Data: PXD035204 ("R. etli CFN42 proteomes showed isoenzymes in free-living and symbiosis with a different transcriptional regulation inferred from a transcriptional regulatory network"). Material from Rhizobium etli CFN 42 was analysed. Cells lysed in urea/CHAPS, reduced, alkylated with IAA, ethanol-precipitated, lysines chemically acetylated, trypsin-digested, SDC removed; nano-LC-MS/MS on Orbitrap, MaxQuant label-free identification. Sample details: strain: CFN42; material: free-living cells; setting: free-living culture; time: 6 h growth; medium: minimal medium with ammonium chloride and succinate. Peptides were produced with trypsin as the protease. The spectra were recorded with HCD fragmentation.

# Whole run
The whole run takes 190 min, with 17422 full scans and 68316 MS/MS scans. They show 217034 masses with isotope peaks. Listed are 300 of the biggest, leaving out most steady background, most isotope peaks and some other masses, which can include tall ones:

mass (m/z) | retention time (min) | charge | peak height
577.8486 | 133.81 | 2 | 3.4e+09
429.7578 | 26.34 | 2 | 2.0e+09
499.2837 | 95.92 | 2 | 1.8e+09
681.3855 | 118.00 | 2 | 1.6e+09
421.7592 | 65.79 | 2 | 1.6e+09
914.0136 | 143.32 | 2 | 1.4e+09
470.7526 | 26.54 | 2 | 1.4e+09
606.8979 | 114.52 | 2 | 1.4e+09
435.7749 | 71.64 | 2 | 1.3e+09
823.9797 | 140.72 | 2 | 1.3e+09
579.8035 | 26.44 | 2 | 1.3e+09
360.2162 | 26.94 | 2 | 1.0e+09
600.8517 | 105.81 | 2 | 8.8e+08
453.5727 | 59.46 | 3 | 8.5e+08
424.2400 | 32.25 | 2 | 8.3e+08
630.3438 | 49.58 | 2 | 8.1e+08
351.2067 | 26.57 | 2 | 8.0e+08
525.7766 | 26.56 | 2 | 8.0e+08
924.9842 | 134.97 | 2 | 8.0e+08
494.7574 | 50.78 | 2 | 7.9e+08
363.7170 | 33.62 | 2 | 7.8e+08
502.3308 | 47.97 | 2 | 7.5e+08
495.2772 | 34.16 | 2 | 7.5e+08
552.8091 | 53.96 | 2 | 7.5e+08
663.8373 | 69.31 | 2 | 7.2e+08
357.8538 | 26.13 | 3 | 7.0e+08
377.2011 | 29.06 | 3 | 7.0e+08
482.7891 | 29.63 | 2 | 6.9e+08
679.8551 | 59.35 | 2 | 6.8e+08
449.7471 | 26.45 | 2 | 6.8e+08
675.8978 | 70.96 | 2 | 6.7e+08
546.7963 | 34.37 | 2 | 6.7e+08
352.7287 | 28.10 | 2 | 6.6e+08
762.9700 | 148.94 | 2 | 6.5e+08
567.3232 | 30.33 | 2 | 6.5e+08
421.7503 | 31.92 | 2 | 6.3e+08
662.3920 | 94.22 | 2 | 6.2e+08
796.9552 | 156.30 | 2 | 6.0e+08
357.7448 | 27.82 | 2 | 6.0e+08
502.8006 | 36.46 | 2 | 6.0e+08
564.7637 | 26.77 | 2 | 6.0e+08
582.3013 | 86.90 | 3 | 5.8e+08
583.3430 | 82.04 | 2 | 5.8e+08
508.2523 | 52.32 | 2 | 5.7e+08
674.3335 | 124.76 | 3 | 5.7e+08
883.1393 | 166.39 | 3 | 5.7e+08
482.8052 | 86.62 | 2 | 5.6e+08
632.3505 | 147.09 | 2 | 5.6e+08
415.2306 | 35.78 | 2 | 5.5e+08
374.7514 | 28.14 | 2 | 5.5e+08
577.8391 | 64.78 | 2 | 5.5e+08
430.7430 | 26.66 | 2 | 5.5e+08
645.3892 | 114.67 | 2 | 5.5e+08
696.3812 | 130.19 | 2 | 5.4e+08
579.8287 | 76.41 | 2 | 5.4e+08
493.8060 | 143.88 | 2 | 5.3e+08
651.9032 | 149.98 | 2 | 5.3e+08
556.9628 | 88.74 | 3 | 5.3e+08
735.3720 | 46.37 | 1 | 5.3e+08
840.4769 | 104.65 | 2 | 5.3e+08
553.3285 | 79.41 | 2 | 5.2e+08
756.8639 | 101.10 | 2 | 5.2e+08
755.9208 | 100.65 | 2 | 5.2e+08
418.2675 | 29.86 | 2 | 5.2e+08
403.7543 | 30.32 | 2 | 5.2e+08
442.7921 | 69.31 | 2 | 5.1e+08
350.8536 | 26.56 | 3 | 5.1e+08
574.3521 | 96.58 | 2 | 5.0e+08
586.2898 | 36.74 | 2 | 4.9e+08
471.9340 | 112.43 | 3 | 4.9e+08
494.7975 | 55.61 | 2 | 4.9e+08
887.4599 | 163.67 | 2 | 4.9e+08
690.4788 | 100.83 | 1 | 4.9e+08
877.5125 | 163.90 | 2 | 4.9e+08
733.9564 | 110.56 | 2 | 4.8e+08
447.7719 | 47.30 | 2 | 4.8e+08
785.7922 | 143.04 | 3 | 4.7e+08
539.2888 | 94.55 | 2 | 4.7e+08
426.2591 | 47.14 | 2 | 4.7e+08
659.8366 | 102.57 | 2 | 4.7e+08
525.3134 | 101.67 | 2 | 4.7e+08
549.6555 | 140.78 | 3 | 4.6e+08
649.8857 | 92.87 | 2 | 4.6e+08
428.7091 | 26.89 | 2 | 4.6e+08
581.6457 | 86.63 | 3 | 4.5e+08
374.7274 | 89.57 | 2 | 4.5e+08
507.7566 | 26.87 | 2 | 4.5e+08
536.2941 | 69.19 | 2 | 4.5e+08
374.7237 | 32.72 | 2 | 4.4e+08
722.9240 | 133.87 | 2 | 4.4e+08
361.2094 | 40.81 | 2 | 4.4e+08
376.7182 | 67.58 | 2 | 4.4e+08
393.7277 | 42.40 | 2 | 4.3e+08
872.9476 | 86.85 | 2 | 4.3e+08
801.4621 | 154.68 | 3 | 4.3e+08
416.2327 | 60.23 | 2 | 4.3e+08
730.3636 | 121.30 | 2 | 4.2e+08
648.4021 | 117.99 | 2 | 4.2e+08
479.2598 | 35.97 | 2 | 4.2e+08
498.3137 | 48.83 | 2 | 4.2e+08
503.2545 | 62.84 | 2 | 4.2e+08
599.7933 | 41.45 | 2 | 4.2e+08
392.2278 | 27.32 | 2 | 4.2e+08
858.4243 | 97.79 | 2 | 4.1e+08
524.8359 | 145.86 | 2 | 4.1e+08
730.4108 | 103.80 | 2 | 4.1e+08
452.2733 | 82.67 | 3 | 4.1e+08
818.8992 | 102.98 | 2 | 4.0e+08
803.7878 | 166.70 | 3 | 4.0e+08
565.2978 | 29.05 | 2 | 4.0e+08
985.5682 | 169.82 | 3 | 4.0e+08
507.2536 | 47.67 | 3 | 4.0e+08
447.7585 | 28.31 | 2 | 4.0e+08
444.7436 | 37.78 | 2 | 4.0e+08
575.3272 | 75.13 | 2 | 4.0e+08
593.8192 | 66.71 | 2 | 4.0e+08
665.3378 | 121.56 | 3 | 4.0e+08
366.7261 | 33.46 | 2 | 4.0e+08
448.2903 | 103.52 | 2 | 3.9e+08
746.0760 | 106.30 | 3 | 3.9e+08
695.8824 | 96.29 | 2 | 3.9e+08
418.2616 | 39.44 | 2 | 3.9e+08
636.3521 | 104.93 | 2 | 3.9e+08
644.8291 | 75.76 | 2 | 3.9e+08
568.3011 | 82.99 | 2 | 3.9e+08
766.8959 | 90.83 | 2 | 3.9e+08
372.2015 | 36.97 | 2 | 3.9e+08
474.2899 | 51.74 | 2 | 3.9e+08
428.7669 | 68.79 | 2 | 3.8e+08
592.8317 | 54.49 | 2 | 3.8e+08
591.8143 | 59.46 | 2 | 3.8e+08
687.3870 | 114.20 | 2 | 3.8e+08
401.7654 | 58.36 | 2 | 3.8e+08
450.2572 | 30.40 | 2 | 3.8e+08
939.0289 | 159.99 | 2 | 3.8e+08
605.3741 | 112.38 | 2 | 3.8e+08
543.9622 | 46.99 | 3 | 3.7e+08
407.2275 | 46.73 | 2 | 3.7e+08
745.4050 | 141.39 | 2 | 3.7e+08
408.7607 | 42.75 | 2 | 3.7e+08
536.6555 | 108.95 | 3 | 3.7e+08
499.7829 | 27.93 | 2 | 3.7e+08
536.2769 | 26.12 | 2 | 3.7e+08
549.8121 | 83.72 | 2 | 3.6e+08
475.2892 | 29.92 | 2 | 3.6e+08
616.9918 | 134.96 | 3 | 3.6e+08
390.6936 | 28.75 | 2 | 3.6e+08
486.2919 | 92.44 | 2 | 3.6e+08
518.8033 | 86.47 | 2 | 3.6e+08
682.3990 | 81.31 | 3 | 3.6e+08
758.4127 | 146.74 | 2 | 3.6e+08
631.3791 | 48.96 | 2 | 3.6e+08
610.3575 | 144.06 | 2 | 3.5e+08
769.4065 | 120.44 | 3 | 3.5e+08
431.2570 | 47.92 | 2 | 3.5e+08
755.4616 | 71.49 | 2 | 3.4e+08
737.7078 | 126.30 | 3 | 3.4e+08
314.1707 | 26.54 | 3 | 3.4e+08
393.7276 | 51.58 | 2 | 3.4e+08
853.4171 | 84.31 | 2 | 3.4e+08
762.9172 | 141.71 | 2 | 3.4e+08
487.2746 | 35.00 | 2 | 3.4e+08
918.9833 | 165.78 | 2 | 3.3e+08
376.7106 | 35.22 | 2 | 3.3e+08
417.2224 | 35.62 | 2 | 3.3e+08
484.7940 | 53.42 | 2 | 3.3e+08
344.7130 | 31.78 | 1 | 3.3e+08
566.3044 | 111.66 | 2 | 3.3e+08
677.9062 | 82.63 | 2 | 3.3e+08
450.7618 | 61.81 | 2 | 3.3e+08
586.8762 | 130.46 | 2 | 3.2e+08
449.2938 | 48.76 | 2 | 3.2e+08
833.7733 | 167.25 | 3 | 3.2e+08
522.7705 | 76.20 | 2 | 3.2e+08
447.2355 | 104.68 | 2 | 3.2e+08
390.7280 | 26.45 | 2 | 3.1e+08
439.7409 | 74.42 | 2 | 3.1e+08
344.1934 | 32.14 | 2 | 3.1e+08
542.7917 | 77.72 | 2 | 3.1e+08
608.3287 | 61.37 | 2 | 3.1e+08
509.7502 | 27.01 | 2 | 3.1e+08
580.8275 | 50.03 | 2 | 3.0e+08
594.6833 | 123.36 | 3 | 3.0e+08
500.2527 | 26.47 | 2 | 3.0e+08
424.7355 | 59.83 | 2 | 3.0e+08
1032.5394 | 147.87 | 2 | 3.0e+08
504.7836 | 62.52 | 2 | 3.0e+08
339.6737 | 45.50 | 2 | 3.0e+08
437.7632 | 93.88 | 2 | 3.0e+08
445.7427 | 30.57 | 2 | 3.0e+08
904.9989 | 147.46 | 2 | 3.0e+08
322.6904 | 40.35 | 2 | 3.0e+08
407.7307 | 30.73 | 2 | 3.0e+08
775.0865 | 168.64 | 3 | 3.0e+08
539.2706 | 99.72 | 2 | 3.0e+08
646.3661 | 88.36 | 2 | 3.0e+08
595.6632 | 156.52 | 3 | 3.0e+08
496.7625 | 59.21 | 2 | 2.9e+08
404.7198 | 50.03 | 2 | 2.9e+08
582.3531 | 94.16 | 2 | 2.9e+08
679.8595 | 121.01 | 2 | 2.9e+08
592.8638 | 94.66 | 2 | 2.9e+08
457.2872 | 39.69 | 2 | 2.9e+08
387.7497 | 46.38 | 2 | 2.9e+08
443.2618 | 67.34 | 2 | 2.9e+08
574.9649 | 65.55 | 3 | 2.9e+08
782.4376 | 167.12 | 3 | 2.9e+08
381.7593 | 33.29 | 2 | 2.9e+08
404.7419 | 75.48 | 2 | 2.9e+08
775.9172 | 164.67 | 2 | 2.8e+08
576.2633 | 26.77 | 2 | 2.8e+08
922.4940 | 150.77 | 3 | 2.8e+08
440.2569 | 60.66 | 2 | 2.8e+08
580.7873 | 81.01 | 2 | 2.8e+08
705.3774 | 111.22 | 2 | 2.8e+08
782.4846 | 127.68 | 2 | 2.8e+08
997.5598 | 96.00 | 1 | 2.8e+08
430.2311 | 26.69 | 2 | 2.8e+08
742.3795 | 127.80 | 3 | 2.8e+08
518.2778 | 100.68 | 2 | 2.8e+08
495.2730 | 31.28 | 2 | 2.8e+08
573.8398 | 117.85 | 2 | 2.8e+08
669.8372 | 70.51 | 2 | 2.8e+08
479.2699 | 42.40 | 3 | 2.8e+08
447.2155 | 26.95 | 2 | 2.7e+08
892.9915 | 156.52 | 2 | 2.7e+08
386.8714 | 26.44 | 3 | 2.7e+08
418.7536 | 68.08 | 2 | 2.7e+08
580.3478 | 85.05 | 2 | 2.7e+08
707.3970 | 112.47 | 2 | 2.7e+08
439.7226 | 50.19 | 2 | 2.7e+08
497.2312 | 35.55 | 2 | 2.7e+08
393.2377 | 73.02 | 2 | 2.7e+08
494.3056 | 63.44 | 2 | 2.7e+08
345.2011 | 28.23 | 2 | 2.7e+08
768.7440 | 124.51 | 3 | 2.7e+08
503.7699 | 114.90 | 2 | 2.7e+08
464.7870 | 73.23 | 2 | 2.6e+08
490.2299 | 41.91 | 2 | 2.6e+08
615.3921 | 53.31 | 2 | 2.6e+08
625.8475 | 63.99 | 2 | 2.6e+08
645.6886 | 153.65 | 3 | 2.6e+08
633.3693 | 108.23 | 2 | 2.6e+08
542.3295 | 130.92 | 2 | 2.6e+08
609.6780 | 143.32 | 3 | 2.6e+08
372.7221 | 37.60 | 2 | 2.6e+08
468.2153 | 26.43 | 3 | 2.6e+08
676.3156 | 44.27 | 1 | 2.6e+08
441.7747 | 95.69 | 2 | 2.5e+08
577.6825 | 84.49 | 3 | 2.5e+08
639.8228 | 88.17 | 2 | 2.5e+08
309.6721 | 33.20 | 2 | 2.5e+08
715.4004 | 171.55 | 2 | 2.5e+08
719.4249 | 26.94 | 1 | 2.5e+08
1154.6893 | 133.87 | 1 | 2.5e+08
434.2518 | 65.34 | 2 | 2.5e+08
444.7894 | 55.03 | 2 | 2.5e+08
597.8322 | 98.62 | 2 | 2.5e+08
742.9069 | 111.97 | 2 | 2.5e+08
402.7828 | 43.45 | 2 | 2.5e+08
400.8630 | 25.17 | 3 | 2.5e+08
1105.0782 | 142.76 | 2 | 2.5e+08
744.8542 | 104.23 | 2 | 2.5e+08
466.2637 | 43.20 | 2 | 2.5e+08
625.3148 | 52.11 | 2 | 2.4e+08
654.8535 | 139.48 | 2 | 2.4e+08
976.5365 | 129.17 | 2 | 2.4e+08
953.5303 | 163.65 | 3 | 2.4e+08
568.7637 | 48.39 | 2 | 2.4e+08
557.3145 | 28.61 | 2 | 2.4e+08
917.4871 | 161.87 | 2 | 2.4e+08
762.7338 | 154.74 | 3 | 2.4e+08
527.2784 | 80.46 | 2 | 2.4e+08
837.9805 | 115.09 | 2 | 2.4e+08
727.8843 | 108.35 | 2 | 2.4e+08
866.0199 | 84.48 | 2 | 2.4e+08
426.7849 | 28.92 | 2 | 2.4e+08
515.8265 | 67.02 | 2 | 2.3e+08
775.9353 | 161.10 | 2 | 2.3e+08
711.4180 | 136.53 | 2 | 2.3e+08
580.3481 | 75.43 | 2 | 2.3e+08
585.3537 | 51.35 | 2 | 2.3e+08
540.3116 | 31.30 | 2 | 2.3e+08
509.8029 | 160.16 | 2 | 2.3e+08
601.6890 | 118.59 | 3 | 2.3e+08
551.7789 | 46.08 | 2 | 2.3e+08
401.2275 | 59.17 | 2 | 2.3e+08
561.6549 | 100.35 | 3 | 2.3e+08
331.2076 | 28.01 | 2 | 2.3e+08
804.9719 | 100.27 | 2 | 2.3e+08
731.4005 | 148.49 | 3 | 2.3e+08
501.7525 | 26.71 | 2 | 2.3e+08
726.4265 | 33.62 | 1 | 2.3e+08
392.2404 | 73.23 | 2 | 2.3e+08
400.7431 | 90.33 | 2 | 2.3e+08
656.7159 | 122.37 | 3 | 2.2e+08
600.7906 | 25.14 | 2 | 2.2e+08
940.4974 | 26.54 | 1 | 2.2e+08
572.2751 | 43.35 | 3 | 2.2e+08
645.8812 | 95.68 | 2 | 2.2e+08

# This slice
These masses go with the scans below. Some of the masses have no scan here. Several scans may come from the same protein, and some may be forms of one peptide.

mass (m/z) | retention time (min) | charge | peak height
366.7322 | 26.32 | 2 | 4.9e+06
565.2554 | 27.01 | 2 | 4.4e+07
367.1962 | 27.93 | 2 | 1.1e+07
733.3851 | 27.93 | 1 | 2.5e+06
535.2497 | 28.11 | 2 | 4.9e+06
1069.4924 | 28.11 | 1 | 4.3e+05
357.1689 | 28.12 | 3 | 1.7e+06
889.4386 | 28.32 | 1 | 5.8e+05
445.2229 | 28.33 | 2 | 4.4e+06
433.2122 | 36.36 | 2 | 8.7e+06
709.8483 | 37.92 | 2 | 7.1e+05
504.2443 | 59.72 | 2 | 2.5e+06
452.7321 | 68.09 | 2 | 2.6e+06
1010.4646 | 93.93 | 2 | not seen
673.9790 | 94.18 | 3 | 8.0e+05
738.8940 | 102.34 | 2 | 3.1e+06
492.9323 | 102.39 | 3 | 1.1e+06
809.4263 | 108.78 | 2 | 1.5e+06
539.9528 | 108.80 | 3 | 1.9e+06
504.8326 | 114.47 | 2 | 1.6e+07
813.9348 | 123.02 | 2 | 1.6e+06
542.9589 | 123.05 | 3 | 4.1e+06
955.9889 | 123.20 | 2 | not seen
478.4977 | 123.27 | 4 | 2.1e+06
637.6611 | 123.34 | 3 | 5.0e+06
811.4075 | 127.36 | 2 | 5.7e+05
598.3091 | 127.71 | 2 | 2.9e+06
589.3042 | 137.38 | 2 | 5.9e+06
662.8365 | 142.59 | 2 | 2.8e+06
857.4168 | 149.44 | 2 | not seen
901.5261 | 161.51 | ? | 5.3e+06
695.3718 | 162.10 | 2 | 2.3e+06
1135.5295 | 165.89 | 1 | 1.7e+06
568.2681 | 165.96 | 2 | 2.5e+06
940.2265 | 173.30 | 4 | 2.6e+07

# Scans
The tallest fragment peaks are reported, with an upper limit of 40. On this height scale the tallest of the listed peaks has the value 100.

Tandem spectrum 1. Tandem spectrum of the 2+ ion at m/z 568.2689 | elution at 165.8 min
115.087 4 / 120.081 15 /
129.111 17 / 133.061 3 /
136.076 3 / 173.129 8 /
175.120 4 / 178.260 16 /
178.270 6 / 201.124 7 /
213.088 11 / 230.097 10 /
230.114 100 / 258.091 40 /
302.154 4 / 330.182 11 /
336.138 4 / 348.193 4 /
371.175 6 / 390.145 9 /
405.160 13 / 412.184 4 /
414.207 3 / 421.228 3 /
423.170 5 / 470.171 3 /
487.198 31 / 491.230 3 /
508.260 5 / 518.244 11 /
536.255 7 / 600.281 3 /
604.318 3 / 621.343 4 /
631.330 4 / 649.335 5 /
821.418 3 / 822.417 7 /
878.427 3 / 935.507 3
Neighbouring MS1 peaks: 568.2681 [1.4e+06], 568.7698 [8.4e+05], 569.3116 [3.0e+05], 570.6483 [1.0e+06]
Candidates, best first:
  LSFMGLPC[Carbamidomethyl]PN - near certain
Source protein: Peptidase T (pepT, Q2K0P5)
Peak identities:
| m/z | ion |
|---|---|
| 133.061 | y1 |
| 230.114 | y2 |
| 390.145 | y3 |
| 487.198 | y4 |
| 600.281 | y5 |
| 201.124 | b2 |
| 348.193 | b3 |
| 536.255 | b5 |
| 649.335 | b6 |
| 213.088 | y2-NH3 |
| 470.171 | y4-NH3 |
| 330.182 | b3-H2O |
| 518.244 | b5-H2O |
| 631.330 | b6-H2O |
| 173.129 | a2 |
| 508.260 | a5 |
| 621.343 | a6 |
| 230.097 | internal-PC[Carbamidomethyl]-CO |
| 258.091 | internal-PC[Carbamidomethyl] |
| 302.154 | internal-MGL |
| 336.138 | internal-FMG |
| 371.175 | internal-LPC[Carbamidomethyl] |
| 423.170 | internal-SFMG |
| 120.081 | imm F |

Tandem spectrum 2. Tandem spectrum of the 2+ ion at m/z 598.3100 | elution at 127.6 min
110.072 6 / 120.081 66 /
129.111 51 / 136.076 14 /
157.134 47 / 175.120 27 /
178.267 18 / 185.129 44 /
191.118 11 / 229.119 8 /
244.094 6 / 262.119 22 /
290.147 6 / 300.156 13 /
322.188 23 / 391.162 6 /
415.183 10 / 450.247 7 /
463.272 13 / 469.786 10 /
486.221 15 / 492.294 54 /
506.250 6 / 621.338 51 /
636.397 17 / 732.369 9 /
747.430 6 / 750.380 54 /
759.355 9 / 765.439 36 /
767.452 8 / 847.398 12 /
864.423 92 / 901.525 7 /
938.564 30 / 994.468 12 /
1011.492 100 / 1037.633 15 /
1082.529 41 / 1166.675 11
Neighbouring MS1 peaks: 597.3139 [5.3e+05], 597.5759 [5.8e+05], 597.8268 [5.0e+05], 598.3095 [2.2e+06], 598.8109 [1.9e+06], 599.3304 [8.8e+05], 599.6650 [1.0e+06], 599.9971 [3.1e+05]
Candidates, best first:
  LAFNEEGIFR - near certain
Source protein: Glutathione S-transferase protein (gste, Q2K0J9)
Peak identities:
| m/z | ion |
|---|---|
| 175.120 | y1 |
| 322.188 | y2 |
| 492.294 | y4 |
| 621.338 | y5 |
| 750.380 | y6 |
| 864.423 | y7 |
| 1011.492 | y8 |
| 506.250 | y8^2 |
| 1082.529 | y9 |
| 185.129 | b2 |
| 732.369 | y6-H2O |
| 847.398 | y7-NH3 |
| 994.468 | y8-NH3 |
| 157.134 | a2 |
| 244.094 | internal-NE |
| 262.119 | internal-FN |
| 300.156 | internal-EGI |
| 391.162 | internal-FNE |
| 120.081 | imm F |

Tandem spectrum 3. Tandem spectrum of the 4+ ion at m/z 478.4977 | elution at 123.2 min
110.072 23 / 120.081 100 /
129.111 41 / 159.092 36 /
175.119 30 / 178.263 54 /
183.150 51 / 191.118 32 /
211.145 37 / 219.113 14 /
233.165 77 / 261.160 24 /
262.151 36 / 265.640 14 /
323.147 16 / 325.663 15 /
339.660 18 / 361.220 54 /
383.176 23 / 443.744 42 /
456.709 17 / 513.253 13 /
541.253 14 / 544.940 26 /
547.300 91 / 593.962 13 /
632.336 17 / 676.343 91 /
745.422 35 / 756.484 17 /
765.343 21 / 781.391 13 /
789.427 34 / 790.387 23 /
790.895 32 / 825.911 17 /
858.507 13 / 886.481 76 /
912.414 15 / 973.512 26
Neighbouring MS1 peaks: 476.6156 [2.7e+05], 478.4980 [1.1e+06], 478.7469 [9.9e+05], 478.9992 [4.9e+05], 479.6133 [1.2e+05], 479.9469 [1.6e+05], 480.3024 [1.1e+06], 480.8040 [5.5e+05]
Candidates, best first:
  IFAGGHAFHSPLEWVSR - near certain
Source protein: Peptidase T (pepT, Q2K0P5)
Peak identities:
| m/z | ion |
|---|---|
| 175.119 | y1 |
| 262.151 | y2 |
| 361.220 | y3 |
| 547.300 | y4 |
| 676.343 | y5 |
| 789.427 | y6 |
| 886.481 | y7 |
| 443.744 | y7^2 |
| 973.512 | y8 |
| 790.387 | y14^2 |
| 825.911 | y15^2 |
| 261.160 | b2 |
| 513.253 | b10^2 |
| 265.640 | y4-NH3^2 |
| 781.391 | y14-H2O^2 |
| 233.165 | a2 |
| 183.150 | internal-PL-CO |
| 191.118 | internal-FA-CO |
| 211.145 | internal-PL |
| 219.113 | internal-FA |
| 323.147 | internal-AGGH |
| 110.072 | imm H |
| 120.081 | imm F |
| 159.092 | imm W |
| 790.895 | y14^2 iso1 |

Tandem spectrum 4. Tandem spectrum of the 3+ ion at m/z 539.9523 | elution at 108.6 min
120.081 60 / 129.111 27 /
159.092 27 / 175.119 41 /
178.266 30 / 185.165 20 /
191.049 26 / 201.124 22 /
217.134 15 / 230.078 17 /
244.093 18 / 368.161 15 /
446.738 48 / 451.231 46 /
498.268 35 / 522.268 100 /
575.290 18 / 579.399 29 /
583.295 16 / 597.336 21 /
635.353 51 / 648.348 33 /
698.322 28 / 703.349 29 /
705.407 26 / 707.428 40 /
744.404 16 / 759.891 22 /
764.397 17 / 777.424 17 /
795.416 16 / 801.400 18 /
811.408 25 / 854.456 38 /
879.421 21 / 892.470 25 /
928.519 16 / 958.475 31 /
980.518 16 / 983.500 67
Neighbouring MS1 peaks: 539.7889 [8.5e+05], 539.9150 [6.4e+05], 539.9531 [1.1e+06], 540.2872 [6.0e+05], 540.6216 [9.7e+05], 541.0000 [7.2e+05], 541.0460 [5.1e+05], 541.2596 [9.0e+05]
Candidates, best first:
  VLRPIC[Carbamidomethyl]DELAFER - near certain
Source protein: Probable sugar ABC transporter, substrate-binding protein (RHE_CH00073, Q2KE37)
Peak identities:
| m/z | ion |
|---|---|
| 175.119 | y1 |
| 451.231 | y3 |
| 522.268 | y4 |
| 635.353 | y5 |
| 764.397 | y6 |
| 879.421 | y7 |
| 703.349 | y11^2 |
| 759.891 | y12^2 |
| 579.399 | b5 |
| 854.456 | b7 |
| 983.500 | b8 |
| 185.165 | a2 |
| 120.081 | imm F |

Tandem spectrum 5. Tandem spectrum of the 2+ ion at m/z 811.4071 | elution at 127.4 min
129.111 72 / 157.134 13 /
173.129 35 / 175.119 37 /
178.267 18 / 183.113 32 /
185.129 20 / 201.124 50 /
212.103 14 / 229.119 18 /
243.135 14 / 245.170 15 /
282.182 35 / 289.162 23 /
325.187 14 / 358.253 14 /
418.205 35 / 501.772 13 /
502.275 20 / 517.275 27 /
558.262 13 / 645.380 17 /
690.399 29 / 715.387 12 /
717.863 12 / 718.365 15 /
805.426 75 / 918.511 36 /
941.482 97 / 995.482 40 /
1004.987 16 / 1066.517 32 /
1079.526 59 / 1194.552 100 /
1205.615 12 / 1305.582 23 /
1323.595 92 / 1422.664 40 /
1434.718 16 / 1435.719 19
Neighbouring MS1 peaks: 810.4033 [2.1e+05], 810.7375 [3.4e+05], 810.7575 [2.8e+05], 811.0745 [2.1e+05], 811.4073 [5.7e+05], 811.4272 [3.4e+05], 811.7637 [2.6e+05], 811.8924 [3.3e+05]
Candidates, best first:
  LALEEAGADYVDVTR - very likely
Source protein: Glutathione S-transferase protein (gste, Q2K0J9)
Peak identities:
| m/z | ion |
|---|---|
| 175.119 | y1 |
| 995.482 | y9 |
| 1066.517 | y10 |
| 185.129 | b2 |
| 157.134 | a2 |

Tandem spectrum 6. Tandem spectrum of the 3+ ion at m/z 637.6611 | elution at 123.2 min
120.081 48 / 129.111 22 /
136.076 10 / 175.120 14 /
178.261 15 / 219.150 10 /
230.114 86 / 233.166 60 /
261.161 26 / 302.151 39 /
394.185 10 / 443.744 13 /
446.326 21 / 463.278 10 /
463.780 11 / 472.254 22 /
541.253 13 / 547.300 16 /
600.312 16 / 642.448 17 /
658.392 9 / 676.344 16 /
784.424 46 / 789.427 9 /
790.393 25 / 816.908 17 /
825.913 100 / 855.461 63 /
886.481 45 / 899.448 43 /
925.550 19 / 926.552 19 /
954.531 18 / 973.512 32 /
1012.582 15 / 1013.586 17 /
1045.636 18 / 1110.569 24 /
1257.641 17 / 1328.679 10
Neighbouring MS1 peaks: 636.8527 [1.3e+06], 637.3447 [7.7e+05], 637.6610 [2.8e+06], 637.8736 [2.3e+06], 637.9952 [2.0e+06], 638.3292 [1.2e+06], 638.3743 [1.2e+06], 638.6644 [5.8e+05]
The same neutral mass as scan 3, at another charge and at about the same time. Shared peaks include scan 3's y4, y5, y6, y7, y7^2, y8, y14^2 and y15^2.
Candidates, best first:
  IFAGGHAFHSPLEWVSR - near certain
Source protein: Peptidase T (pepT, Q2K0P5)
Peak identities:
| m/z | ion |
|---|---|
| 175.120 | y1 |
| 547.300 | y4 |
| 676.344 | y5 |
| 789.427 | y6 |
| 886.481 | y7 |
| 443.744 | y7^2 |
| 973.512 | y8 |
| 1110.569 | y9 |
| 1257.641 | y10 |
| 1328.679 | y11 |
| 790.393 | y14^2 |
| 825.913 | y15^2 |
| 899.448 | y16^2 |
| 261.161 | b2 |
| 816.908 | y15-H2O^2 |
| 233.166 | a2 |
| 120.081 | imm F |

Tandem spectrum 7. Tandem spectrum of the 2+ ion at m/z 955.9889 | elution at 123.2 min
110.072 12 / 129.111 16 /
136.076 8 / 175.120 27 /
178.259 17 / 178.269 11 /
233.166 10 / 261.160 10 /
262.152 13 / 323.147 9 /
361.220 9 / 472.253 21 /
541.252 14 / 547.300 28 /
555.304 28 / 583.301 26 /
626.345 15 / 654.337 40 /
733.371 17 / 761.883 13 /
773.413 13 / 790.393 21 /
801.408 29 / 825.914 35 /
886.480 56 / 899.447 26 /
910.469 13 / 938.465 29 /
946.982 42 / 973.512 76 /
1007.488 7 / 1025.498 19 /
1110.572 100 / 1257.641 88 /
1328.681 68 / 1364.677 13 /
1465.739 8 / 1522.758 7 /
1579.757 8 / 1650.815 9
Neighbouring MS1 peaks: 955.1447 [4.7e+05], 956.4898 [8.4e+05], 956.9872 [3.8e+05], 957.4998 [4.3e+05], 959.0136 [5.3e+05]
The same neutral mass as scan 3, in a different charge state and at about the same time. The peaks in common include that scan's y1, y2, y3, y4, y7, y8, y14^2 and y15^2.
Candidates, best first:
  IFAGGHAFHSPLEWVSR - near certain
Source protein: Peptidase T (pepT, Q2K0P5)
Peak identities:
| m/z | ion |
|---|---|
| 175.120 | y1 |
| 262.152 | y2 |
| 361.220 | y3 |
| 547.300 | y4 |
| 886.480 | y7 |
| 973.512 | y8 |
| 1110.572 | y9 |
| 1257.641 | y10 |
| 1328.681 | y11 |
| 1465.739 | y12 |
| 733.371 | y12^2 |
| 1522.758 | y13 |
| 761.883 | y13^2 |
| 790.393 | y14^2 |
| 1650.815 | y15 |
| 825.914 | y15^2 |
| 899.447 | y16^2 |
| 261.160 | b2 |
| 583.301 | b6 |
| 654.337 | b7 |
| 801.408 | b8 |
| 938.465 | b9 |
| 1025.498 | b10 |
| 1364.677 | b13 |
| 1007.488 | b10-H2O |
| 233.166 | a2 |
| 555.304 | a6 |
| 626.345 | a7 |
| 773.413 | a8 |
| 910.469 | a9 |
| 946.982 | parent-H2O^2 |
| 323.147 | internal-AGGH |
| 110.072 | imm H |

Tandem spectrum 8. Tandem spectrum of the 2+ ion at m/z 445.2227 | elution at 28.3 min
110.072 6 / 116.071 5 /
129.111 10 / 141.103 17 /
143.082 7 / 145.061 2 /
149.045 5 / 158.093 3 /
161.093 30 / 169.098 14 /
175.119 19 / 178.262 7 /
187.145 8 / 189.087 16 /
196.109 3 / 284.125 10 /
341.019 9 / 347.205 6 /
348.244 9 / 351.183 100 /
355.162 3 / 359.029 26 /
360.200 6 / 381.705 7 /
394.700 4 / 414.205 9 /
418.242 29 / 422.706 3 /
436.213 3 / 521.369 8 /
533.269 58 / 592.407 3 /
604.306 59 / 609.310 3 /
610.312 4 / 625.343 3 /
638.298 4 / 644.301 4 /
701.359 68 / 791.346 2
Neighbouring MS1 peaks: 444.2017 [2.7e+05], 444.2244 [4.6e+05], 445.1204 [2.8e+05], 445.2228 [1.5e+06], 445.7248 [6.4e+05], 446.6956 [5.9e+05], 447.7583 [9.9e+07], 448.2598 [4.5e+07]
Candidates, best first:
  TSPADAATR - near certain
Source protein: Probable sugar ABC transporter, substrate-binding protein (RHE_CH00073, Q2KE37)
Peak identities:
| m/z | ion |
|---|---|
| 175.119 | y1 |
| 347.205 | y3 |
| 418.242 | y4 |
| 533.269 | y5 |
| 604.306 | y6 |
| 701.359 | y7 |
| 351.183 | y7^2 |
| 394.700 | y8^2 |
| 189.087 | b2 |
| 158.093 | y1-NH3 |
| 161.093 | a2 |
| 141.103 | internal-PA-CO |
| 143.082 | internal-AA |
| 169.098 | internal-PA |
| 284.125 | internal-PAD |
| 355.162 | internal-PADA |

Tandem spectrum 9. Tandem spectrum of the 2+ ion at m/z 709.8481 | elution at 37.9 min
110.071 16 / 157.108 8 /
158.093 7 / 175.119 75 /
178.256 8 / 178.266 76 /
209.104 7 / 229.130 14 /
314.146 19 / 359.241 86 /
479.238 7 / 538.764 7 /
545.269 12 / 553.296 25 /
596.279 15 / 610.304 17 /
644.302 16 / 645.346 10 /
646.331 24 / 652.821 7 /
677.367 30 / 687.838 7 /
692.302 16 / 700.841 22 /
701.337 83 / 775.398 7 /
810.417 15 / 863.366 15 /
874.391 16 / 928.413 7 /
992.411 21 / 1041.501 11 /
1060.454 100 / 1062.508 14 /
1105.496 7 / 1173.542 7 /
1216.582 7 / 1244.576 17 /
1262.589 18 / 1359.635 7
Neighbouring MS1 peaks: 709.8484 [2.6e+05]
Candidates, best first:
  RAESAETEADLAR - near certain
Source protein: Hypothetical conserved protein (RHE_CH03540, Q2K4E0)
Peak identities:
| m/z | ion |
|---|---|
| 175.119 | y1 |
| 359.241 | y3 |
| 775.398 | y7 |
| 1062.508 | y10 |
| 596.279 | y11^2 |
| 1262.589 | y12 |
| 644.302 | b6 |
| 874.391 | b8 |
| 1060.454 | b10 |
| 1173.542 | b11 |
| 1244.576 | b12 |
| 157.108 | y1-H2O |
| 158.093 | y1-NH3 |
| 229.130 | y2-NH3 |
| 479.238 | y9-H2O^2 |
| 1216.582 | a12 |
| 700.841 | parent-H2O^2 |
| 701.337 | parent-NH3^2 |

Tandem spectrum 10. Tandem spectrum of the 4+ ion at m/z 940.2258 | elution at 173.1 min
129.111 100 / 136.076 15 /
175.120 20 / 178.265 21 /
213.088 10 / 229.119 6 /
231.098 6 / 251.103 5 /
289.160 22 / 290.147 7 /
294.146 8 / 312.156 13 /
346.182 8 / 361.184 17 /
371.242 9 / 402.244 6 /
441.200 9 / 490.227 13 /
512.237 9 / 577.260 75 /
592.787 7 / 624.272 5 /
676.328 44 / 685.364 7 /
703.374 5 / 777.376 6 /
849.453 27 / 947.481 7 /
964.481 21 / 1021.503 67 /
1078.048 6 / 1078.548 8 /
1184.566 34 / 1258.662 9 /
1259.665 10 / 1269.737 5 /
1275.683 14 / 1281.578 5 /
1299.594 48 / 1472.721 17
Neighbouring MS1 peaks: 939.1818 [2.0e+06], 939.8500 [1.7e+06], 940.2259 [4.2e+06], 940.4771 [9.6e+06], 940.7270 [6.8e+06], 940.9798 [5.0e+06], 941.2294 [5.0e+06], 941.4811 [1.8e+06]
Candidates, best first: unidentified

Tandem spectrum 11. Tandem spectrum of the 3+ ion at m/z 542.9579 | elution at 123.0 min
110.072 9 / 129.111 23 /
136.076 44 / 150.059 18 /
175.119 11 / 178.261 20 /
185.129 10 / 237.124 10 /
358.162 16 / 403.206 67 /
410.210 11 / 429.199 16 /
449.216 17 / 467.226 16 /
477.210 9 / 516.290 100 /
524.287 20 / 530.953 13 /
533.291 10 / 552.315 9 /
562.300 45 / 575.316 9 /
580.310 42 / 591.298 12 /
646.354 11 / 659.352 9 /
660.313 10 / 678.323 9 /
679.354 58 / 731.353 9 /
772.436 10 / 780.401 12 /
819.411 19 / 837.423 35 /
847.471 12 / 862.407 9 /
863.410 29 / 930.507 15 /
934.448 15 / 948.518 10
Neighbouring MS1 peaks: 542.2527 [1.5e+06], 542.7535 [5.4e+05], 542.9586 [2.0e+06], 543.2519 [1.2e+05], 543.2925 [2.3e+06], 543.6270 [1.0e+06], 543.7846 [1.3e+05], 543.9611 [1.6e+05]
Candidates, best first:
  ESLHLPLGTYLNNR - near certain
Source protein: General L-amino acid ABC transporter, permease protein (aapQ, Q2K903)
Peak identities:
| m/z | ion |
|---|---|
| 175.119 | y1 |
| 403.206 | y3 |
| 516.290 | y4 |
| 679.354 | y5 |
| 780.401 | y6 |
| 837.423 | y7 |
| 524.287 | y9^2 |
| 467.226 | b4 |
| 580.310 | b5 |
| 847.471 | b8 |
| 948.518 | b9 |
| 819.411 | y7-H2O |
| 410.210 | y7-H2O^2 |
| 449.216 | b4-H2O |
| 562.300 | b5-H2O |
| 659.352 | b6-H2O |
| 772.436 | b7-H2O |
| 930.507 | b9-H2O |
| 552.315 | a5 |
| 110.072 | imm H |
| 136.076 | imm Y |

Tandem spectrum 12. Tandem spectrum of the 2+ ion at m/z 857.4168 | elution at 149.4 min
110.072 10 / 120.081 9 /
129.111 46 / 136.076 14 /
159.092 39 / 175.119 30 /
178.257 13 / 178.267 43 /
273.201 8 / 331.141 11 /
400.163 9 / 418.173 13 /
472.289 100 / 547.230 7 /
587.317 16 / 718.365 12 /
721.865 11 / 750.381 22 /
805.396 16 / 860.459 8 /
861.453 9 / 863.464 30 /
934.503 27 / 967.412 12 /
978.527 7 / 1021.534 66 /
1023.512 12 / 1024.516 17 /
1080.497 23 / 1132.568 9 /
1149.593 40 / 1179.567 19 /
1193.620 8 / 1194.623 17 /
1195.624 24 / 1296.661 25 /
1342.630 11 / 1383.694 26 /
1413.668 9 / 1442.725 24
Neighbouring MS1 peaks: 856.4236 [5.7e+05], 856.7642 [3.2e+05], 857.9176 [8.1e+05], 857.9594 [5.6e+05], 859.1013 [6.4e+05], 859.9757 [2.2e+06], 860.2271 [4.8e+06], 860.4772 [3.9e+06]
Candidates, best first:
  SGWSFQSALYDPTVR - near certain
Source protein: General L-amino acid ABC transporter, permease protein (aapQ, Q2K903)
Peak identities:
| m/z | ion |
|---|---|
| 175.119 | y1 |
| 472.289 | y4 |
| 587.317 | y5 |
| 750.381 | y6 |
| 863.464 | y7 |
| 934.503 | y8 |
| 1021.534 | y9 |
| 1149.593 | y10 |
| 1296.661 | y11 |
| 1383.694 | y12 |
| 331.141 | b3 |
| 418.173 | b4 |
| 1132.568 | y10-NH3 |
| 400.163 | b4-H2O |
| 547.230 | b5-H2O |
| 120.081 | imm F |
| 136.076 | imm Y |
| 159.092 | imm W |

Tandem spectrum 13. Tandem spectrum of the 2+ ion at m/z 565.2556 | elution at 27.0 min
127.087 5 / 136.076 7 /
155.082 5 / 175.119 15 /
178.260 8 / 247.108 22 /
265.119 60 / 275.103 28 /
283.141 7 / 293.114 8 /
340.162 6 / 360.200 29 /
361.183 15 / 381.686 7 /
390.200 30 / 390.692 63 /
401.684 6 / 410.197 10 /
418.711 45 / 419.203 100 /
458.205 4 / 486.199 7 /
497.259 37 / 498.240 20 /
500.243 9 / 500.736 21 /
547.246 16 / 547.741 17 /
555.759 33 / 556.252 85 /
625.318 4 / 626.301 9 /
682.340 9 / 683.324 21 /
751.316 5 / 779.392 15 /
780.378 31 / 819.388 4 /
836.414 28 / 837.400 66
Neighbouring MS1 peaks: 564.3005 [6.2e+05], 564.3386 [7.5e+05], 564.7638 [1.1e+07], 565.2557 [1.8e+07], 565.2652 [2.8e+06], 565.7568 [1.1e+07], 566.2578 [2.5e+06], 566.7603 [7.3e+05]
Candidates, best first: unidentified
Part of the spectrum fits: EYGPGQHGQR/2 at m/z 564.76, with y1 175.119, b2 293.114, y3 360.200, y4 497.259, y5 625.318, y6 682.340, y7 779.392, y8 836.414

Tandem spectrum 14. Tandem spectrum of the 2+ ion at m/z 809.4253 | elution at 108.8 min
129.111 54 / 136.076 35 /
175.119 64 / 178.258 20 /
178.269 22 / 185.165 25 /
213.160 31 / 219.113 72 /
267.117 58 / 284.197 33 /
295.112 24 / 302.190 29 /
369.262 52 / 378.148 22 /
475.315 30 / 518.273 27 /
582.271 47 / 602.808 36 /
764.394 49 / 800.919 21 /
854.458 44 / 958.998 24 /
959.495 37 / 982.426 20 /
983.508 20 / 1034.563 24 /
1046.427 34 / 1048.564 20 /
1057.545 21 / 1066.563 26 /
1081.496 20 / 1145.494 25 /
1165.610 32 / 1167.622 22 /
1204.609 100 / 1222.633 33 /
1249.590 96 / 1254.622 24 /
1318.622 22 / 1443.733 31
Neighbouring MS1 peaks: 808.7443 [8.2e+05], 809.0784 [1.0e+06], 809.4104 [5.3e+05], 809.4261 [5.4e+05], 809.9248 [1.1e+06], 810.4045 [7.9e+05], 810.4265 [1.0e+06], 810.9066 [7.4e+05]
The same neutral mass as scan 4, in a different charge state and at about the same time. The peaks in common include that scan's b7, b8, y1 and y6.
Candidates, best first:
  VLRPIC[Carbamidomethyl]DELAFER - near certain
Source protein: Probable sugar ABC transporter, substrate-binding protein (RHE_CH00073, Q2KE37)
Peak identities:
| m/z | ion |
|---|---|
| 175.119 | y1 |
| 764.394 | y6 |
| 1249.590 | y10 |
| 213.160 | b2 |
| 369.262 | b3 |
| 854.458 | b7 |
| 983.508 | b8 |
| 1167.622 | b10 |
| 1443.733 | b12 |
| 185.165 | a2 |
| 800.919 | parent-NH3^2 |

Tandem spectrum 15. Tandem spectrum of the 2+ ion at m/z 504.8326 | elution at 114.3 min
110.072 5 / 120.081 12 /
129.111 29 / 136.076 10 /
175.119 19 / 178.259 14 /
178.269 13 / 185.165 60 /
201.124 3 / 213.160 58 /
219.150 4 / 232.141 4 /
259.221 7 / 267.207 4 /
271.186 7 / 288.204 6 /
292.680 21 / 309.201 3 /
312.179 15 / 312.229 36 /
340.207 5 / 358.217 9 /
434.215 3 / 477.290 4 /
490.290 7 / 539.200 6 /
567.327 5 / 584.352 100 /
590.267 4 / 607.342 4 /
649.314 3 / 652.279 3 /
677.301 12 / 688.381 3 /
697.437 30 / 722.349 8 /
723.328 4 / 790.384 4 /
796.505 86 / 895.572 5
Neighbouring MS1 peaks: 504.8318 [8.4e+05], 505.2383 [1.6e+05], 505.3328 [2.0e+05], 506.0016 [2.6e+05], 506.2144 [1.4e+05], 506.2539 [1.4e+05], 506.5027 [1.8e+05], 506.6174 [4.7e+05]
Candidates, best first:
  LVVIPQALR - near certain
Source protein: General L-amino acid ABC transporter, permease protein (aapQ, Q2K903)
Peak identities:
| m/z | ion |
|---|---|
| 175.119 | y1 |
| 288.204 | y2 |
| 584.352 | y5 |
| 292.680 | y5^2 |
| 697.437 | y6 |
| 796.505 | y7 |
| 895.572 | y8 |
| 213.160 | b2 |
| 312.229 | b3 |
| 567.327 | y5-NH3 |
| 185.165 | a2 |

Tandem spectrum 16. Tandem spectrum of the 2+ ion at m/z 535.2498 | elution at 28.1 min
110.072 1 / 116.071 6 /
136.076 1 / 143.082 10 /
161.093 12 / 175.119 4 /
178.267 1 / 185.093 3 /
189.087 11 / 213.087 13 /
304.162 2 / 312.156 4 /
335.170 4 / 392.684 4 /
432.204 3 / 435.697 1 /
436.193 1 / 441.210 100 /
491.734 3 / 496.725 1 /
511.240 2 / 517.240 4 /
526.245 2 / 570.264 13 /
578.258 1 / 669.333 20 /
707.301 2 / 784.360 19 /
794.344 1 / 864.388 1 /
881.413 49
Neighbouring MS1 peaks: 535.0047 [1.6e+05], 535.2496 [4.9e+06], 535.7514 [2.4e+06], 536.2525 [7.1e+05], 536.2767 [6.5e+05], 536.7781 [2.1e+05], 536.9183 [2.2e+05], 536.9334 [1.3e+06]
Candidates, best first:
  STPDVEHER - near certain
Source protein: UPF0262 protein RHE_CH00582 (RHE_CH00582, Q2KCN7) (or a close relative)
Peak identities:
| m/z | ion |
|---|---|
| 175.119 | y1 |
| 304.162 | y2 |
| 570.264 | y4 |
| 669.333 | y5 |
| 335.170 | y5^2 |
| 784.360 | y6 |
| 392.684 | y6^2 |
| 881.413 | y7 |
| 441.210 | y7^2 |
| 491.734 | y8^2 |
| 189.087 | b2 |
| 864.388 | y7-NH3 |
| 432.204 | y7-H2O^2 |
| 161.093 | a2 |
| 526.245 | parent-H2O^2 |
| 185.093 | internal-PD-CO |
| 213.087 | internal-PD |
| 312.156 | internal-PDV |
| 578.258 | internal-PDVEH |
| 707.301 | internal-PDVEHE |
| 110.072 | imm H |

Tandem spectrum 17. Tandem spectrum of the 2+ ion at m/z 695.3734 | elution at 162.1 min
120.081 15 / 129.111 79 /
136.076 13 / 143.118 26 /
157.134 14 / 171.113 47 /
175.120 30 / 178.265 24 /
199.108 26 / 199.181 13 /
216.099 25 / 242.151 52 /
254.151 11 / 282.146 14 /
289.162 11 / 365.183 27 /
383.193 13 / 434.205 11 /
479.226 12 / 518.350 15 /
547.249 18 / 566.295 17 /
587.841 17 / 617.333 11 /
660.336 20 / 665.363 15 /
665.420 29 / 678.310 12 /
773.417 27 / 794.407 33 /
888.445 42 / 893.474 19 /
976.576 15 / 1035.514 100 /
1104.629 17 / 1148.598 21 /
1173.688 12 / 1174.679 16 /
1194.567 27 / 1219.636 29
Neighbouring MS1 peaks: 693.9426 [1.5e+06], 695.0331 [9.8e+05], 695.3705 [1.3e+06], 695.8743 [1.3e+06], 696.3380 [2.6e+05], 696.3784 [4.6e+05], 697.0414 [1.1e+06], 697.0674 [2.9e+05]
Candidates, best first:
  AVAIFDLIEENR - near certain
Source protein: UPF0262 protein RHE_CH00582 (RHE_CH00582, Q2KCN7)
Peak identities:
| m/z | ion |
|---|---|
| 175.120 | y1 |
| 289.162 | y2 |
| 547.249 | y4 |
| 660.336 | y5 |
| 773.417 | y6 |
| 888.445 | y7 |
| 1035.514 | y8 |
| 1148.598 | y9 |
| 1219.636 | y10 |
| 171.113 | b2 |
| 242.151 | b3 |
| 617.333 | b6 |
| 566.295 | y9-NH3^2 |
| 143.118 | a2 |
| 120.081 | imm F |

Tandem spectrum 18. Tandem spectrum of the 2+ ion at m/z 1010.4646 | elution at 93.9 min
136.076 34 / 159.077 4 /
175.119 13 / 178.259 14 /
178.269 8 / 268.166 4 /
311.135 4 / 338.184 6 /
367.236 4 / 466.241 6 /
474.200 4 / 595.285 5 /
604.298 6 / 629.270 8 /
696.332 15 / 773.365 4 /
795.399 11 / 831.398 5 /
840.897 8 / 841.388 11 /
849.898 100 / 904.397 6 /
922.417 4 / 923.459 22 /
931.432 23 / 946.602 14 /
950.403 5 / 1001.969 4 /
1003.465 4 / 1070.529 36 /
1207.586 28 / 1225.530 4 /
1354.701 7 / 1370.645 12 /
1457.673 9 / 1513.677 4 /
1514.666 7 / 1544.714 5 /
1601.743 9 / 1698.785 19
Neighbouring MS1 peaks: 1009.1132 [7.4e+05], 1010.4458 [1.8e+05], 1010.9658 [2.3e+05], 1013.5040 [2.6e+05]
Candidates, best first:
  SAYPGSSYHFQVTEQYR - near certain
Source protein: Peptidase T (pepT, Q2K0P5)
Peak identities:
| m/z | ion |
|---|---|
| 175.119 | y1 |
| 338.184 | y2 |
| 466.241 | y3 |
| 595.285 | y4 |
| 696.332 | y5 |
| 795.399 | y6 |
| 923.459 | y7 |
| 1070.529 | y8 |
| 1207.586 | y9 |
| 604.298 | y9^2 |
| 1370.645 | y10 |
| 1457.673 | y11 |
| 1544.714 | y12 |
| 1601.743 | y13 |
| 1698.785 | y14 |
| 849.898 | y14^2 |
| 931.432 | y15^2 |
| 159.077 | b2 |
| 950.403 | b9 |
| 1225.530 | b11 |
| 840.897 | y14-H2O^2 |
| 841.388 | y14-NH3^2 |
| 922.417 | y15-H2O^2 |
| 629.270 | internal-PGSSYH |
| 136.076 | imm Y |

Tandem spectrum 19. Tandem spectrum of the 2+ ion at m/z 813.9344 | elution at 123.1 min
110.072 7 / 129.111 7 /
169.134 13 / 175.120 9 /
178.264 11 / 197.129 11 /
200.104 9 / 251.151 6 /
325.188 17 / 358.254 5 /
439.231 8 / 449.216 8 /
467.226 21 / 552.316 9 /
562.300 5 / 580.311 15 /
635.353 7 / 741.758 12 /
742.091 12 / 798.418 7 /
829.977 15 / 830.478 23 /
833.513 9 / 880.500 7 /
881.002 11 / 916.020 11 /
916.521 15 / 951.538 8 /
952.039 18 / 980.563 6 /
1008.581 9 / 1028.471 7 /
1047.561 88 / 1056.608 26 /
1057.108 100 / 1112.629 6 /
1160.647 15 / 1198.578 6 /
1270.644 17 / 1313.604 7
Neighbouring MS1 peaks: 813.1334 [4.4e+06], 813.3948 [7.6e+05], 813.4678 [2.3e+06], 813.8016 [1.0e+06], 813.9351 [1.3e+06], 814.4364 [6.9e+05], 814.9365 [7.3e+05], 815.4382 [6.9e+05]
The same neutral mass as scan 11, in a different charge state and at about the same time. The peaks in common include that scan's b4, b5 and y1.
Candidates, best first:
  ESLHLPLGTYLNNR - toss-up
Source protein: General L-amino acid ABC transporter, permease protein (aapQ, Q2K903), if the peptide is right
Peak identities:
| m/z | ion |
|---|---|
| 175.120 | y1 |
| 1047.561 | y9 |
| 1160.647 | y10 |
| 467.226 | b4 |
| 580.311 | b5 |
| 449.216 | b4-H2O |
| 562.300 | b5-H2O |
| 552.316 | a5 |
| 110.072 | imm H |
Likely interfering peptide: AQLDGLDDYPVYTR/2 at m/z 813.39, with b2 200.104, y3 439.231, y5 635.353, y6 798.418, y8 1028.471, y10 1198.578, y11 1313.604

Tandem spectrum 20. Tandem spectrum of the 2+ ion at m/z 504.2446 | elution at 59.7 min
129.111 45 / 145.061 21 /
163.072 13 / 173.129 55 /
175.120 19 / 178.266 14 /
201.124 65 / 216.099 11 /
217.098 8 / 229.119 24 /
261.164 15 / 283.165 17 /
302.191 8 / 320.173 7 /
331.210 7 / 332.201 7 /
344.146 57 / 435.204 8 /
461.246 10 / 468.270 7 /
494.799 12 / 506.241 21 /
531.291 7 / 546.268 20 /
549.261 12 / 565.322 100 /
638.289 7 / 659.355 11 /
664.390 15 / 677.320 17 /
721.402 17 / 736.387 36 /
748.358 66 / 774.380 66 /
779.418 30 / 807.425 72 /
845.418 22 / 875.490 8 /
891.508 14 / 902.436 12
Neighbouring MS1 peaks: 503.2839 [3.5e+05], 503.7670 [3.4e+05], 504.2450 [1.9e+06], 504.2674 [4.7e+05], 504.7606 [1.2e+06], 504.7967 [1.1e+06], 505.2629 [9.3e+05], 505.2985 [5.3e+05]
Candidates, best first:
  RYPELDAGS - near certain
Source protein: Glutathione S-transferase protein (gste, Q2K0J9)
Peak identities:
| m/z | ion |
|---|---|
| 163.072 | y2 |
| 320.173 | b2 |
| 546.268 | b4 |
| 659.355 | b5 |
| 774.380 | b6 |
| 845.418 | b7 |
| 902.436 | b8 |
| 145.061 | y2-H2O |
| 216.099 | y3-H2O |

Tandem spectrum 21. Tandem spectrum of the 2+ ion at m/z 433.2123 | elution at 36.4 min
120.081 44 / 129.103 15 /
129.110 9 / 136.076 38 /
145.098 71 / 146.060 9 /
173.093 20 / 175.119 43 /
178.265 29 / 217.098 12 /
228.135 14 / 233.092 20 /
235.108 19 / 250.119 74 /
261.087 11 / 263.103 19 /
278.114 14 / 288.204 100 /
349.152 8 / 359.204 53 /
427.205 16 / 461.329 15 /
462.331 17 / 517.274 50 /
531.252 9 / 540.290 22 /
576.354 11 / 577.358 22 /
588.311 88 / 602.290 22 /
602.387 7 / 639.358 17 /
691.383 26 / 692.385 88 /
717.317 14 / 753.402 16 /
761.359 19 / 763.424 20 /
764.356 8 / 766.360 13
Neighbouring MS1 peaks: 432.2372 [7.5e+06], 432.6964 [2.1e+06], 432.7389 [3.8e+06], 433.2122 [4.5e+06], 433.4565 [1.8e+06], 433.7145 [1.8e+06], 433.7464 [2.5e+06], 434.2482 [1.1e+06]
Candidates, best first:
  NYAGGDIR - near certain
Source protein: Peptidase T (pepT, Q2K0P5)
Peak identities:
| m/z | ion |
|---|---|
| 175.119 | y1 |
| 288.204 | y2 |
| 517.274 | y5 |
| 588.311 | y6 |
| 278.114 | b2 |
| 349.152 | b3 |
| 261.087 | b2-NH3 |
| 250.119 | a2 |
| 136.076 | imm Y |
Likely interfering peptide: FDAGDPSR/2 at m/z 432.70, with b2 263.103, y3 359.204, y5 531.252, y6 602.290, y7 717.317

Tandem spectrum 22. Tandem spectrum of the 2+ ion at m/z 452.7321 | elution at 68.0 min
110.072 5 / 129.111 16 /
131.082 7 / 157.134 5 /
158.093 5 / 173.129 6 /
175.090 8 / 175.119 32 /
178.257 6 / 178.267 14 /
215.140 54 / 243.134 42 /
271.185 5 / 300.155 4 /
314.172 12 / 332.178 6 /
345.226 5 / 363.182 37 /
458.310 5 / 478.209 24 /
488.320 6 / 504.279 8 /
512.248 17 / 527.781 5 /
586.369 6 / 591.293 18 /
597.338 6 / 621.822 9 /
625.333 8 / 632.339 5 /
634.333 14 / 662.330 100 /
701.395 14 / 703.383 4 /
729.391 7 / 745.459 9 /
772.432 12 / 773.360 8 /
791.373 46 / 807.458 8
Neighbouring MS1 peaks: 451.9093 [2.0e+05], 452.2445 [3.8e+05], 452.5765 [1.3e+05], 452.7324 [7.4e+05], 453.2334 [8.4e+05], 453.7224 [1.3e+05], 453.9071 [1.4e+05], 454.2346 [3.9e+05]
Candidates, best first:
  IEAIDMGR - very likely
  LEAIDMGR - long shot
The sequence fits with Ile and with Leu.
Source protein: UPF0262 protein RHE_CH00582 (RHE_CH00582, Q2KCN7) (or a close relative)
Peak identities under the best match:
| m/z | ion |
|---|---|
| 175.119 | y1 |
| 363.182 | y3 |
| 478.209 | y4 |
| 591.293 | y5 |
| 662.330 | y6 |
| 791.373 | y7 |
| 243.134 | b2 |
| 314.172 | b3 |
| 158.093 | y1-NH3 |
| 773.360 | y7-H2O |
| 215.140 | a2 |
| 300.155 | internal-AID |

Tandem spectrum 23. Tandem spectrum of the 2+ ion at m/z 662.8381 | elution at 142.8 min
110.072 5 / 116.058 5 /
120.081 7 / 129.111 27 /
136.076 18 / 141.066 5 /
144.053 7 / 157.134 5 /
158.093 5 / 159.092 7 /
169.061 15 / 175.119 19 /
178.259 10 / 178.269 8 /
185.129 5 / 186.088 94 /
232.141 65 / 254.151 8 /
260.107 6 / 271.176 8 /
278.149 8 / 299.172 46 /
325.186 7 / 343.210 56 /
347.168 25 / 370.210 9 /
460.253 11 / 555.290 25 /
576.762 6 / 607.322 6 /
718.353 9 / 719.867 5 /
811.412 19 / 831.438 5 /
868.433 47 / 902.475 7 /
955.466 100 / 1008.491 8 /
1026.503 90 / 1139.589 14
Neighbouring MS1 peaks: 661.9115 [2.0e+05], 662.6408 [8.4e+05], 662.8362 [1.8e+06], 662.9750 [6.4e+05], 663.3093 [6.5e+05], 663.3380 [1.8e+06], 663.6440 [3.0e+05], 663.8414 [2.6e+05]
Candidates, best first:
  ANIASGFGFLN[Deamidated]GR - near certain
Source protein: General L-amino acid ABC transporter, permease protein (aapQ, Q2K903)
Peak identities:
| m/z | ion |
|---|---|
| 175.119 | y1 |
| 232.141 | y2 |
| 347.168 | y3 |
| 460.253 | y4 |
| 607.322 | y5 |
| 811.412 | y7 |
| 868.433 | y8 |
| 955.466 | y9 |
| 1026.503 | y10 |
| 1139.589 | y11 |
| 186.088 | b2 |
| 299.172 | b3 |
| 370.210 | b4 |
| 718.353 | b8 |
| 1008.491 | y10-H2O |
| 169.061 | b2-NH3 |
| 158.093 | a2 |
| 271.176 | a3 |
| 157.134 | internal-IA-CO |
| 185.129 | internal-IA |
| 120.081 | imm F |

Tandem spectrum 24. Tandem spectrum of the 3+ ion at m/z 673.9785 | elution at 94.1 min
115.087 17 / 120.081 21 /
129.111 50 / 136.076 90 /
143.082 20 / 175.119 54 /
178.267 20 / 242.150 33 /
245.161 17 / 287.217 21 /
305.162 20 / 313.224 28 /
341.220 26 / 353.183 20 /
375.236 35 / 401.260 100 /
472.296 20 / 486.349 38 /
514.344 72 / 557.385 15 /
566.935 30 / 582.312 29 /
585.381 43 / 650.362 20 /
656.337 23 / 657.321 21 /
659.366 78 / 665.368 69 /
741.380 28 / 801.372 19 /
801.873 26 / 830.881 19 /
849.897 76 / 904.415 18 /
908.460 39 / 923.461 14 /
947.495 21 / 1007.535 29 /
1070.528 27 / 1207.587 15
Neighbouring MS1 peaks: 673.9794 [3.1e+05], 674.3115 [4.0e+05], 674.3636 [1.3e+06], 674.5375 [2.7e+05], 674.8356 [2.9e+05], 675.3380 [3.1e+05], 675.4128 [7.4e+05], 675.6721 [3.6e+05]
Same neutral mass as scan 18, in a different charge state and at about the same time. Shared peaks include that scan's y1, y7, y8, y9 and y14^2.
Candidates, best first:
  SAYPGSSYHFQVTEQYR - very likely
Source protein: Peptidase T (pepT, Q2K0P5)
Peak identities:
| m/z | ion |
|---|---|
| 175.119 | y1 |
| 923.461 | y7 |
| 1070.528 | y8 |
| 1207.587 | y9 |
| 801.372 | y13^2 |
| 849.897 | y14^2 |
| 566.935 | y14^3 |
| 120.081 | imm F |
| 136.076 | imm Y |
| 801.873 | y13^2 iso1 |

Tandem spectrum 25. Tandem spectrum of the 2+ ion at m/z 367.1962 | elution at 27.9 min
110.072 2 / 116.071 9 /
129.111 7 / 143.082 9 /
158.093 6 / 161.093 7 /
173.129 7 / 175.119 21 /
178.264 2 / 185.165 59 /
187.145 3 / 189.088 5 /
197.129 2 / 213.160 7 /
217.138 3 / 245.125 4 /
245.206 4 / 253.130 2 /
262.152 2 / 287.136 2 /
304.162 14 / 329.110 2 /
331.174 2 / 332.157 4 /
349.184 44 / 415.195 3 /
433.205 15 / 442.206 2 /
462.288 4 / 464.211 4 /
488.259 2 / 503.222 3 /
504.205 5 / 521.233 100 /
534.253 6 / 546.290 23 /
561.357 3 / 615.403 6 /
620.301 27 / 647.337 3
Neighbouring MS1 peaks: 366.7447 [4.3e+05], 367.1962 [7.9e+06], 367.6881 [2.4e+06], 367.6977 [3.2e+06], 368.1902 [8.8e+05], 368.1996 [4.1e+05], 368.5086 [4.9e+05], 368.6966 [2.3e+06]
Candidates, best first:
  LVGDSSR - near certain
Source protein: Peptidase T (pepT, Q2K0P5)
Peak identities:
| m/z | ion |
|---|---|
| 175.119 | y1 |
| 262.152 | y2 |
| 349.184 | y3 |
| 464.211 | y4 |
| 521.233 | y5 |
| 620.301 | y6 |
| 213.160 | b2 |
| 158.093 | y1-NH3 |
| 245.125 | y2-NH3 |
| 331.174 | y3-H2O |
| 332.157 | y3-NH3 |
| 503.222 | y5-H2O |
| 504.205 | y5-NH3 |
| 185.165 | a2 |

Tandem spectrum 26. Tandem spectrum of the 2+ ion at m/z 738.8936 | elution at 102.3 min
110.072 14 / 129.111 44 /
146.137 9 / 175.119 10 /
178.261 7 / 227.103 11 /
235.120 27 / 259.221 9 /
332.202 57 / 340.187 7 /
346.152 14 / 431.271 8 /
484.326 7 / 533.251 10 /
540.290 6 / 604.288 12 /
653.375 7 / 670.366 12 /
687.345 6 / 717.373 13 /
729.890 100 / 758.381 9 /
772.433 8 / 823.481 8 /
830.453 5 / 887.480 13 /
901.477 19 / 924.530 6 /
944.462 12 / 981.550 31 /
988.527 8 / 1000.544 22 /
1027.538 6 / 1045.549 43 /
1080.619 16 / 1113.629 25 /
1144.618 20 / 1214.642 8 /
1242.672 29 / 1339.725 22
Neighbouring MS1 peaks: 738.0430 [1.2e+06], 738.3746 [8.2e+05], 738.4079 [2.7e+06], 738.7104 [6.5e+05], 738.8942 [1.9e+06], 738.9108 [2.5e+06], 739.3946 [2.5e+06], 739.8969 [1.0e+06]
Candidates, best first:
  HPEIVENALEAVR - near certain
Source protein: Peptidase T (pepT, Q2K0P5)
Peak identities:
| m/z | ion |
|---|---|
| 175.119 | y1 |
| 772.433 | y7 |
| 901.477 | y8 |
| 1000.544 | y9 |
| 1113.629 | y10 |
| 1242.672 | y11 |
| 1339.725 | y12 |
| 670.366 | y12^2 |
| 235.120 | b2 |
| 346.152 | b3-H2O |
| 687.345 | b6-H2O |
| 729.890 | parent-H2O^2 |
| 227.103 | internal-PE |
| 340.187 | internal-PEI |
| 110.072 | imm H |

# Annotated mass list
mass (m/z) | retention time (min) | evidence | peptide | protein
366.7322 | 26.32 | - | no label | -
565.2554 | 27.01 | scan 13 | no label | -
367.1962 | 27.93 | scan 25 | LVGDSSR | pepT
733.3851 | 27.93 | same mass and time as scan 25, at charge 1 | LVGDSSR | pepT
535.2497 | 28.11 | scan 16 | STPDVEHER | RHE_CH00582 (or a close relative)
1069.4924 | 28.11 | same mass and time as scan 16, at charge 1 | STPDVEHER | RHE_CH00582 (or a close relative)
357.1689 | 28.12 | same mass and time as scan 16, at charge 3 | STPDVEHER | RHE_CH00582 (or a close relative)
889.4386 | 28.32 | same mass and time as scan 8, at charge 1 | TSPADAATR | Probable sugar ABC transporter, substrate-binding protein (Q2KE37)
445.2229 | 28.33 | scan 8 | TSPADAATR | Probable sugar ABC transporter, substrate-binding protein (Q2KE37)
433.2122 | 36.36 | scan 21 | NYAGGDIR | pepT
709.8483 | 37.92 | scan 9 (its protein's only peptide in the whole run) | RAESAETEADLAR | Hypothetical conserved protein (Q2K4E0) (rests on one peptide)
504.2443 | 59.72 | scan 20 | RYPELDAGS | gste
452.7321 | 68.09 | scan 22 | IEAIDMGR | RHE_CH00582 (or a close relative)
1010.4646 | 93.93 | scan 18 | SAYPGSSYHFQVTEQYR | pepT
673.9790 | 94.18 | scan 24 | SAYPGSSYHFQVTEQYR | pepT
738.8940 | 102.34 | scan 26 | HPEIVENALEAVR | pepT
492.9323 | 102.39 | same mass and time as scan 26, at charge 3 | HPEIVENALEAVR | pepT
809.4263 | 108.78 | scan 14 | VLRPIC[Carbamidomethyl]DELAFER | Probable sugar ABC transporter, substrate-binding protein (Q2KE37)
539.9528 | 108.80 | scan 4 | VLRPIC[Carbamidomethyl]DELAFER | Probable sugar ABC transporter, substrate-binding protein (Q2KE37)
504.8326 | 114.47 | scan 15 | LVVIPQALR | aapQ
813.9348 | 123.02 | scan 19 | ESLHLPLGTYLNNR (uncertain) | aapQ, if the peptide is right
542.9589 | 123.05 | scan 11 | ESLHLPLGTYLNNR | aapQ
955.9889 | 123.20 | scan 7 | IFAGGHAFHSPLEWVSR | pepT
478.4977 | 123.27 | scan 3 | IFAGGHAFHSPLEWVSR | pepT
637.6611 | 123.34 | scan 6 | IFAGGHAFHSPLEWVSR | pepT
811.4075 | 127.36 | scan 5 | LALEEAGADYVDVTR | gste
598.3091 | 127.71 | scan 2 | LAFNEEGIFR | gste
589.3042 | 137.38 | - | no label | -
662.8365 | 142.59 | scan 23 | ANIASGFGFLN[Deamidated]GR | aapQ
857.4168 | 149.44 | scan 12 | SGWSFQSALYDPTVR | aapQ
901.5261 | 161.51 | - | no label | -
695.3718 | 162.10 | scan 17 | AVAIFDLIEENR | RHE_CH00582
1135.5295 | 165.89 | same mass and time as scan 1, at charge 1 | LSFMGLPC[Carbamidomethyl]PN | pepT
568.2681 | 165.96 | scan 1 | LSFMGLPC[Carbamidomethyl]PN | pepT
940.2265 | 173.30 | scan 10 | no label | -

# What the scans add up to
- Scans 1, 3, 6, 7, 18, 21, 24, 25 and 26: 6 peptides of Peptidase T (pepT, Q2K0P5). These scans cover residues 98-112, 306-322, 331-343 and 363-389 of its 410 residues.
- Scans 2, 5 and 20: 3 peptides of Glutathione S-transferase protein (gste, Q2K0J9). These scans cover residues 20-34 and 223-241 of its 241 residues.
- Scans 4, 8 and 14: 2 peptides of Probable sugar ABC transporter, substrate-binding protein (RHE_CH00073, Q2KE37). These scans cover residues 396-417 of its 428 residues.
- Scans 11, 12, 15 and 23: 4 peptides of General L-amino acid ABC transporter, permease protein (aapQ, Q2K903). These scans cover residues 20-34, 64-76, 170-183 and 322-330 of its 406 residues. Scan 19 may belong here too.
- Scans 16, 17 and 22: 3 peptides of UPF0262 protein RHE_CH00582 (RHE_CH00582, Q2KCN7). These scans cover residues 20-40 and 110-117 of its 157 residues. 2 of the peptides could also come from a close relative.